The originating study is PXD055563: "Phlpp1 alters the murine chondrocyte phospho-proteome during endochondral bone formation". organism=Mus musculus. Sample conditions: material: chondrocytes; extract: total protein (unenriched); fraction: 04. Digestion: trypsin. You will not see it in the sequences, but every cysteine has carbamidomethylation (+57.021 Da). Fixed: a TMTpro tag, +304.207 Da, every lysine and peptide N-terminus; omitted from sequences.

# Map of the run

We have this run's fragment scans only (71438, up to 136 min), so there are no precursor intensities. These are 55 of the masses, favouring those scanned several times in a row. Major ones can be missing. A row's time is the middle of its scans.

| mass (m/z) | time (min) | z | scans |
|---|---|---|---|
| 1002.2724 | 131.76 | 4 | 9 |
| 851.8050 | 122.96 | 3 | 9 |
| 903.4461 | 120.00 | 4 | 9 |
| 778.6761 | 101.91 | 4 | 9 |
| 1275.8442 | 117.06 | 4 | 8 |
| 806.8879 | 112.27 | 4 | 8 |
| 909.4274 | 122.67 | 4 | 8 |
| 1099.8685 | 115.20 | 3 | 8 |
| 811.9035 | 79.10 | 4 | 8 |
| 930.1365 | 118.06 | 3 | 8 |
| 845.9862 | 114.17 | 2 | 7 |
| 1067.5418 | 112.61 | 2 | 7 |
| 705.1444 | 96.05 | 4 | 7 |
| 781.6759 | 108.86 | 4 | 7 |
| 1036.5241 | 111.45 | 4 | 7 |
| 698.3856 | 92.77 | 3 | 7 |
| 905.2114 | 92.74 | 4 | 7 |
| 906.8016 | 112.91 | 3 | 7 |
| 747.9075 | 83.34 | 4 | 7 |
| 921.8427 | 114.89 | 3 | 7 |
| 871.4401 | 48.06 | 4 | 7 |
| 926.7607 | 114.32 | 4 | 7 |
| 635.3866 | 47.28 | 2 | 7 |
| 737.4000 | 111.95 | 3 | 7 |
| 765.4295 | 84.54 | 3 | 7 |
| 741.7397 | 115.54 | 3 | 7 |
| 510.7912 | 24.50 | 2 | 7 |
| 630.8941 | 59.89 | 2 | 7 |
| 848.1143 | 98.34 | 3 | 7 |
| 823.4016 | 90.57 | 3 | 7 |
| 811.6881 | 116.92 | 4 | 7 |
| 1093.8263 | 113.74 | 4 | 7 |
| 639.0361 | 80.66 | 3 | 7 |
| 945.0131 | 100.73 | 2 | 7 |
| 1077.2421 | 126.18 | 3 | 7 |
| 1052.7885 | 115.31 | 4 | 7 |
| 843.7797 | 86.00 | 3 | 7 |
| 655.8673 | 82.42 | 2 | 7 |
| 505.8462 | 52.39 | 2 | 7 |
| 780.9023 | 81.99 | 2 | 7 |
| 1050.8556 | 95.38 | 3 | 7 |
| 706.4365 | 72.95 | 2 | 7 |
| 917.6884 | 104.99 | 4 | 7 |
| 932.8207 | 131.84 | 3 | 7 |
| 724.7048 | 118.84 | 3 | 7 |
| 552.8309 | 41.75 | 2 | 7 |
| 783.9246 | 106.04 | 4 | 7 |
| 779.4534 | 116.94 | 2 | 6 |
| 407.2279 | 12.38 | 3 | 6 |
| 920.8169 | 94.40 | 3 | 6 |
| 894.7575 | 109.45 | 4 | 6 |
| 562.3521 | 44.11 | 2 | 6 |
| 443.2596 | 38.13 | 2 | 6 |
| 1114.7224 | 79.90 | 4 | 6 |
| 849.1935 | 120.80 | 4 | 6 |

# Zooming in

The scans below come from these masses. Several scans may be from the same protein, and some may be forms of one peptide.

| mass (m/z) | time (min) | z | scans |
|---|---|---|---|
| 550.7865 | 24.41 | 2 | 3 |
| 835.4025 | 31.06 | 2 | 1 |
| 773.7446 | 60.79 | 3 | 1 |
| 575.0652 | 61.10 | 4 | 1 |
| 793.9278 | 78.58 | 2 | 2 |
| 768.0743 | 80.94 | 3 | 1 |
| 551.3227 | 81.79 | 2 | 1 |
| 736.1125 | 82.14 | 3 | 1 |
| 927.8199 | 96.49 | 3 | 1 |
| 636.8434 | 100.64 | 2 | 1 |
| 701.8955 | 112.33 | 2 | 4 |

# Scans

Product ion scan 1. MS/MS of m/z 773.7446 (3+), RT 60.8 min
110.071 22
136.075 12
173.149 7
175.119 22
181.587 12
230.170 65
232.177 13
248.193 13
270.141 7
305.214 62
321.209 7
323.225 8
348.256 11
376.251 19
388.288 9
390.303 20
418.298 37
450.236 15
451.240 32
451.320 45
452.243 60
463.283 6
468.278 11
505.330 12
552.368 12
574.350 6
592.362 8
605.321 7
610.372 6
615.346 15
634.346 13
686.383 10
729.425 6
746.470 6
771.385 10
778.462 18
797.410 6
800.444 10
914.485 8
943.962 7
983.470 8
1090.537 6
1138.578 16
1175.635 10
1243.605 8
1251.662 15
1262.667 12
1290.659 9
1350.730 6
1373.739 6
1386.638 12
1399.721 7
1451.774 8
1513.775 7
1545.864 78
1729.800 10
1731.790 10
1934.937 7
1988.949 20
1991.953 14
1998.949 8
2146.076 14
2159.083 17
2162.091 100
First choice: ASGNYATVISHNPETK with a sodium ion in place of a proton (+21.982 Da) (unlocalised) (90%)
Peak labels:
  305.214 cleaved tag
  451.320 y_1
  110.071 imm(H)
  376.251 b_1
  1138.578 y_7
  1251.662 y_8
  634.346 b_4
  552.368 y_2
  136.075 imm(Y)
  348.256 a_1
  800.444 y_4
  1451.774 y_10
  914.485 y_5
  1350.730 y_9
  463.283 b_2
  797.410 b_5

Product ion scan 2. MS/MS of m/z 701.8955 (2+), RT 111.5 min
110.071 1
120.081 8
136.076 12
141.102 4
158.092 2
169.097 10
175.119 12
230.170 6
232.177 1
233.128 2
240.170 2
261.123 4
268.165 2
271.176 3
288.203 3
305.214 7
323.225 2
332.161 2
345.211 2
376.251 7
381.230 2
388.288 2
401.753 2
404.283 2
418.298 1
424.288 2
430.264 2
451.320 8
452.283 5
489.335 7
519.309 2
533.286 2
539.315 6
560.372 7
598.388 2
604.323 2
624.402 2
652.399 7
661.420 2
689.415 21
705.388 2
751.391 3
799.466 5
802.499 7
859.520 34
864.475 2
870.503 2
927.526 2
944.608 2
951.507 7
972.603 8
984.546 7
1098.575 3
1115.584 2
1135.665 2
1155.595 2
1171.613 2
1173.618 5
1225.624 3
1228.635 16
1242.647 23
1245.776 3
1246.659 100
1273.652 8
First choice: FSLFAGGMLR (99%)
Peak labels:
  175.119 y_1
  120.081 imm(F)
  652.399 b_3
  951.507 y_9
  305.214 cleaved tag
  984.546 b_7
  539.315 b_2
  799.466 b_4
  452.283 b_1
  288.203 y_2
  751.391 y_7
  271.176 y_2-NH3
  604.323 y_6
  158.092 y_1-NH3
  864.475 y_8
  424.288 a_1
  533.286 y_5
  870.503 b_5
  927.526 b_6
  1115.584 b_8
  624.402 a_3

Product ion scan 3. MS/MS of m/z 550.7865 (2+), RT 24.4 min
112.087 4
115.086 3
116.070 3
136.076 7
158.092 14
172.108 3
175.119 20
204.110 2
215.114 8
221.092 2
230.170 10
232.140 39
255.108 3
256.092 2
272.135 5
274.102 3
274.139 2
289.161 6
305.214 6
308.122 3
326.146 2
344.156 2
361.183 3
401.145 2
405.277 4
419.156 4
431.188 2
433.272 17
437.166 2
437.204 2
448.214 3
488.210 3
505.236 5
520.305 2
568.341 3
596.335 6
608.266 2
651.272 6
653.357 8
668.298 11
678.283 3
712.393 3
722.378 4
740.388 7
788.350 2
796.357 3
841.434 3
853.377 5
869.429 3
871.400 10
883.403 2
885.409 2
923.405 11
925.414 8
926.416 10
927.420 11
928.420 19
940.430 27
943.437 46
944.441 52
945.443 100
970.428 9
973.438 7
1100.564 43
First choice: QYGSEGR (99%)
Peak labels:
  1100.564 precursor
  232.140 y_2
  175.119 y_1
  433.272 b_1
  158.092 y_1-NH3
  668.298 y_6
  653.357 b_3
  215.114 y_2-NH3
  740.388 b_4
  136.076 imm(Y)
  651.272 y_6-NH3
  305.214 cleaved tag
  596.335 b_2
  505.236 y_5
  722.378 b_4-H2O
  112.087 imm(R-NH3)
  405.277 a_1
  869.429 b_5
  308.122 internal YGS
  841.434 a_5
  712.393 a_4
  448.214 y_4
  488.210 y_5-NH3
  361.183 y_3
  568.341 a_2
  274.102 internal GSE
  344.156 y_3-NH3
  256.092 internal GSE-H2O
  431.188 y_4-NH3
  437.166 internal YGSE

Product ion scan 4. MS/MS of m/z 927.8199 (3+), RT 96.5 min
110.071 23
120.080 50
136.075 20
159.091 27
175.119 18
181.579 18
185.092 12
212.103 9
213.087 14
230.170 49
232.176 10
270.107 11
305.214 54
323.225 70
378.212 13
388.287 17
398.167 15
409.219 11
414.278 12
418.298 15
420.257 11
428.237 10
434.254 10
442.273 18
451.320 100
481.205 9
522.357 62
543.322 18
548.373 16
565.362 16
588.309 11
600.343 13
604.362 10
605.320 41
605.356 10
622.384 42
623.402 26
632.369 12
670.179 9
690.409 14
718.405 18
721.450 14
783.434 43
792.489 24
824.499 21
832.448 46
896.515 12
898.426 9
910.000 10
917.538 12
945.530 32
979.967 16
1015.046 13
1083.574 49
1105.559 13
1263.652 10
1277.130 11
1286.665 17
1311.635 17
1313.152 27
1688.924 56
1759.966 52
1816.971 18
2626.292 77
First choice: GENINICWSPDGQTIAVGNK (98%)
Peak labels:
  451.320 y_1
  305.214 cleaved tag
  832.448 b_5
  622.384 y_3
  605.320 b_3
  945.530 b_6
  159.091 imm(W)
  792.489 y_5
  718.405 b_4
  565.362 y_2
  398.167 internal PDGQ
  690.409 a_4
  721.450 y_4
  1105.559 b_7
  917.538 a_6
  270.107 internal PDG
  605.356 y_3-NH3

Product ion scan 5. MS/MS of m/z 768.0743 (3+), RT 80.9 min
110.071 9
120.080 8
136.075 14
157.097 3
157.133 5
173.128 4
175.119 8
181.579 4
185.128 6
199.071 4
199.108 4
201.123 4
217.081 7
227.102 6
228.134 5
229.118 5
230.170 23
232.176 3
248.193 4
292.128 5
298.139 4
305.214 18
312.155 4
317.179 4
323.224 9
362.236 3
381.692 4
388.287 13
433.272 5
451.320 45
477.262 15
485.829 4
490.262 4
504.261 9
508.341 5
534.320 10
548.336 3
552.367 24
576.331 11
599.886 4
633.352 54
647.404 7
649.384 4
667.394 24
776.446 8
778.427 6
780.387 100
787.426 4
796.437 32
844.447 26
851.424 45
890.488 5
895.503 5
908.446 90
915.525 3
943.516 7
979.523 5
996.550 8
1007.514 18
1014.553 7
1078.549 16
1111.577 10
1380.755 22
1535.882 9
First choice: GDVGM(+15.99)AGVAIDTVEDTK (99%)
Peak labels:
  780.387 b_5
  908.446 b_7
  633.352 b_4
  451.320 y_1
  851.424 b_6
  796.437 y_4
  844.447 b_7-CH4SO
  667.394 y_3
  552.367 y_2
  1007.514 b_8
  305.214 cleaved tag
  1078.549 b_9
  477.262 b_2
  576.331 b_3
  1111.577 y_7
  996.550 y_6
  943.516 b_8-CH4SO
  1014.553 b_9-CH4SO
  217.081 internal DT
  185.128 internal AI
  778.427 y_4-H2O
  895.503 y_5
  979.523 y_6-NH3
  157.133 internal AI-CO
  228.134 internal AGV
  229.118 internal ID
  201.123 internal TV
  199.071 internal DT-H2O
  173.128 internal TV-CO
  649.384 y_3-H2O
  787.426 b_6-CH4SO
  490.262 y_6-NH3²⁺
  157.097 internal VG
  548.336 a_3
  362.236 b_1

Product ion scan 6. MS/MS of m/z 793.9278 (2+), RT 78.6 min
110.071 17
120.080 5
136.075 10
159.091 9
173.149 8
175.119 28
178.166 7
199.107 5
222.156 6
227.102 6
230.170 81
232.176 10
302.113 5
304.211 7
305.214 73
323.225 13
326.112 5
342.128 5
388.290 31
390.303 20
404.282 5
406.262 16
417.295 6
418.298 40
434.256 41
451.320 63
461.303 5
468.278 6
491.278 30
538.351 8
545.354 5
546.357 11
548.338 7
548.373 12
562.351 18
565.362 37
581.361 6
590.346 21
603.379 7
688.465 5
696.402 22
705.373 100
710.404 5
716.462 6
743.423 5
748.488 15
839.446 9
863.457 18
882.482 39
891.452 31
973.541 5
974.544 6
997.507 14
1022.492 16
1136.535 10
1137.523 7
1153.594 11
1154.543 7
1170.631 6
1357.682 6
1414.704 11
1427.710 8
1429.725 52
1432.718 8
First choice: EGVDWMNK (99%)
Peak labels:
  705.373 b_4
  305.214 cleaved tag
  451.320 y_1
  434.256 b_1
  882.482 y_4
  565.362 y_2
  891.452 b_5
  491.278 b_2
  696.402 y_3
  590.346 b_3
  863.457 a_5
  562.351 a_3
  1022.492 b_6
  406.262 a_1
  997.507 y_5
  1153.594 y_7
  1136.535 b_7
  159.091 imm(W)
  548.338 y_2-NH3
  302.113 internal DW
Probable co-eluting peptide: IQGIEEYK/2 at m/z 794.47, with b_2 546.357, b_3 603.379, b_4 716.462, y_3 743.423, b_6 974.544, y_7 1170.631

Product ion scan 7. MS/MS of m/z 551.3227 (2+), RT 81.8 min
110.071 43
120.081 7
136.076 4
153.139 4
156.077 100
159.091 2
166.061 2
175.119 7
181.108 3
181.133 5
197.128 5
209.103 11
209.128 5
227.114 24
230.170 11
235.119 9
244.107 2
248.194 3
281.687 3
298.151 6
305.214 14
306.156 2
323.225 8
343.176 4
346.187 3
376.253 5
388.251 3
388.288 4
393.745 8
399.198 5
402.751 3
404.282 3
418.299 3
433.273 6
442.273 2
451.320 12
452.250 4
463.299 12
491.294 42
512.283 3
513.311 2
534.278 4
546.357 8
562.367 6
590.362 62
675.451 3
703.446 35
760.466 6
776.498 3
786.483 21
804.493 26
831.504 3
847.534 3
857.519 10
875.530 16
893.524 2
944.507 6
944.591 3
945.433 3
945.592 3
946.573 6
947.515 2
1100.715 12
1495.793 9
First choice: WVLTAAH (50%) or WVITAAH (50%)
Leucine and isoleucine cannot be told apart here.
Peak labels for the leading candidate:
  156.077 y_1
  590.362 b_2
  110.071 imm(H)
  491.294 b_1
  703.446 b_3
  804.493 b_4
  227.114 y_2
  786.483 b_4-H2O
  875.530 b_5
  305.214 cleaved tag
  463.299 a_1
  209.103 y_2-H2O
  857.519 b_5-H2O
  946.573 b_6
  298.151 y_3
  562.367 a_2
  399.198 y_4
  847.534 a_5
  675.451 a_3
  512.283 y_5
  776.498 a_4
  159.091 imm(W)

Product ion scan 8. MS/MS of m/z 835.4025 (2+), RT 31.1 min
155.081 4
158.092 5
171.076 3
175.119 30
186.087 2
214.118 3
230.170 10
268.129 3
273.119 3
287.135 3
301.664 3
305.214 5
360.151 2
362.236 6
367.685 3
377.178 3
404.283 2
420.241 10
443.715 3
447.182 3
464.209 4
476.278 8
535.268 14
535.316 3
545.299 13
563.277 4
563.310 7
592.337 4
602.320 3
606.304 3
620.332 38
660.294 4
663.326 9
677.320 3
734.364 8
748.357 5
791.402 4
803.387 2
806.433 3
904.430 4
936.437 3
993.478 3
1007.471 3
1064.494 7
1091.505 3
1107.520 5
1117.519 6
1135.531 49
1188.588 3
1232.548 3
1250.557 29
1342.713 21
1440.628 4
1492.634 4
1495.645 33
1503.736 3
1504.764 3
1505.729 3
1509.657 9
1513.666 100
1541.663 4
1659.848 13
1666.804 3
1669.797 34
First choice: DDAGASTANVSSDR (99%)
Peak labels:
  1135.531 y_12
  1669.797 precursor
  175.119 y_1
  1250.557 y_13
  535.268 b_2
  420.241 b_1
  663.326 b_4
  734.364 b_5
  1064.494 y_11
  1117.519 y_12-H2O
  305.214 cleaved tag
  748.357 y_7
  1107.520 b_9
  158.092 y_1-NH3
  660.294 y_6-NH3
  563.277 y_5
  464.209 y_4
  904.430 b_7-H2O
  1232.548 y_13-H2O
  447.182 y_4-NH3
  936.437 y_9
  377.178 y_3
  273.119 y_2-NH3
  287.135 internal TAN
  1188.588 b_10-H2O
  1007.471 y_10
  993.478 b_8
  677.320 y_6
  606.304 b_3
  803.387 b_6-H2O
  360.151 y_3-NH3

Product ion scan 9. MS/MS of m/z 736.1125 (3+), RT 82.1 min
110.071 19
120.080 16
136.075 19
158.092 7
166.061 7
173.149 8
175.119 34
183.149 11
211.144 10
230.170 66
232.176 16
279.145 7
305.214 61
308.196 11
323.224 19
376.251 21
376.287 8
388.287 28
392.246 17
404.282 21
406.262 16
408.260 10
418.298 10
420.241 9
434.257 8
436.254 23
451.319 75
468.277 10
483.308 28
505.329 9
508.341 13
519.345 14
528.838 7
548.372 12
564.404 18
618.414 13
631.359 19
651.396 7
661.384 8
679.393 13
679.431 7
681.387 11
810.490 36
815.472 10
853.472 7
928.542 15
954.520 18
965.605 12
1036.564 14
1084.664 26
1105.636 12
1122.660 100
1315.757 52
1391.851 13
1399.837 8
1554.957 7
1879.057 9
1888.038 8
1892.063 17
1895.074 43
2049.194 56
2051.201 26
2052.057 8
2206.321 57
First choice: AFEKPPLVQTQALR (90%)
Peak labels:
  1122.660 y_10
  305.214 cleaved tag
  2206.321 precursor
  175.119 y_1
  1084.664 b_4
  376.251 b_1
  120.080 imm(F)
  1391.851 b_7
  1105.636 y_10-NH3
  308.196 internal PPL
  815.472 y_7
  158.092 y_1-NH3
  1554.957 y_11

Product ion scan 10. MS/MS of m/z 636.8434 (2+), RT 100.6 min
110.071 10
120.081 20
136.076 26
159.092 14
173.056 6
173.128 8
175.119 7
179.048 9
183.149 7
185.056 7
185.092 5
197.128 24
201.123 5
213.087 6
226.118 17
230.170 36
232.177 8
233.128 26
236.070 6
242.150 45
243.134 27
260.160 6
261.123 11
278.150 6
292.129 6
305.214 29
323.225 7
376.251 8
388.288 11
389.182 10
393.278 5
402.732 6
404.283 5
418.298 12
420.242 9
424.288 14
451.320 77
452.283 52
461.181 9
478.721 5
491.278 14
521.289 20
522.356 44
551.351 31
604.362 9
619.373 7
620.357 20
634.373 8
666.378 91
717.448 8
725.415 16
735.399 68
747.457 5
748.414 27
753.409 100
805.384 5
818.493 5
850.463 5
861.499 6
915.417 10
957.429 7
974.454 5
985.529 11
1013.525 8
First choice: FVDSPYQI (99%)
Peak labels:
  753.409 b_4
  666.378 b_3
  735.399 b_4-H2O
  452.283 b_1
  242.150 y_2-H2O
  551.351 b_2
  305.214 cleaved tag
  243.134 y_2-NH3
  136.076 imm(Y)
  120.081 imm(F)
  725.415 a_4
  424.288 a_1
  985.529 a_6
  389.182 internal PYQ
  1013.525 b_6
  260.160 y_2
  850.463 b_5

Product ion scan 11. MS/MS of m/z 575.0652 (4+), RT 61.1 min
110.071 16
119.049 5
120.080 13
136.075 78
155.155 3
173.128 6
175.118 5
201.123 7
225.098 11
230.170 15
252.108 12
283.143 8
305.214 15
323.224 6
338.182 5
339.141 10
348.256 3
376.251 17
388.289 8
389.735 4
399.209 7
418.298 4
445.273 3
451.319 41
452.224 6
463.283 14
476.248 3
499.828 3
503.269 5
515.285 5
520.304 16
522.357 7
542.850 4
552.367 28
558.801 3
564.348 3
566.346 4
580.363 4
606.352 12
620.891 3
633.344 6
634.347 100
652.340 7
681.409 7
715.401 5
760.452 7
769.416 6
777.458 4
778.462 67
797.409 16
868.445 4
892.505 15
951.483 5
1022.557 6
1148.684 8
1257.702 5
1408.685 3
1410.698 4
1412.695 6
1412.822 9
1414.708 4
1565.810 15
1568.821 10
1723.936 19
Relative to scan 1, the neutral mass is about 21.98 Da lighter. Shared peaks include scan 1's b_1, b_2, b_4, b_5, y_1 and y_2. Shifted by that mass: scan 1's y_4 to 778.462, y_5 to 892.505.
First choice: ASGNYATVISHNPETK (99%)
Peak labels:
  634.347 b_4
  136.075 imm(Y)
  778.462 y_4
  451.319 y_1
  552.367 y_2
  376.251 b_1
  797.409 b_5
  110.071 imm(H)
  520.304 b_3
  892.505 y_5
  305.214 cleaved tag
  463.283 b_2
  606.352 a_4
  252.108 internal HN
  225.098 internal SH
  339.141 internal SHN
  760.452 y_4-H2O
  201.123 internal TV
  681.409 y_3
  452.224 internal ISHN
  173.128 internal TV-CO
  769.416 a_5
  715.401 y_10²⁺
  951.483 b_7-H2O
  338.182 internal ISH
  515.285 y_6²⁺
  389.735 y_4²⁺
  868.445 b_6
  348.256 a_1
  445.273 b_2-H2O
  558.801 y_7²⁺

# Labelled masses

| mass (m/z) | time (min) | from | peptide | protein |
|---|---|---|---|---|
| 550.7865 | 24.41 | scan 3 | QYGSEGR | Tmed9 (or a close relative) |
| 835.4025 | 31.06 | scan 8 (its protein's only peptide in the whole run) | DDAGASTANVSSDR | Ccdc43 (rests on one peptide) |
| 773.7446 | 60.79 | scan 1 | ASGNYATVISHNPETK, carrying a sodium ion in place of a proton (+21.982 Da) at an undetermined site | Rpl8 |
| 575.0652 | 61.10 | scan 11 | ASGNYATVISHNPETK | Rpl8 |
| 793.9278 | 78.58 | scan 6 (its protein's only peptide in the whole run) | EGVDWMNK | Ndufv1 (rests on one peptide) |
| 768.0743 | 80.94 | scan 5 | GDVGM(+15.99)AGVAIDTVEDTK | Mmut |
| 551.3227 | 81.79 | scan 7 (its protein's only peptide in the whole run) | WVLTAAH (I or L uncertain) | F2 (or a close relative) (rests on one peptide) |
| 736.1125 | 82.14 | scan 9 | AFEKPPLVQTQALR | Pde4dip |
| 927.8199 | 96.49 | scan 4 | GENINICWSPDGQTIAVGNK | Thoc3 |
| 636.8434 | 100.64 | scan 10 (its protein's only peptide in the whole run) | FVDSPYQI | Fam234b (rests on one peptide) |
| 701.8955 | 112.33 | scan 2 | FSLFAGGMLR | Tmed9 |

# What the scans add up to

- Scans 2 and 3: 2 peptides of Transmembrane emp24 domain-containing protein 9 (Tmed9, Q99KF1). These scans cover residues 101-107 and 129-138 of its 235 residues. 1 of the peptides could also come from a close relative.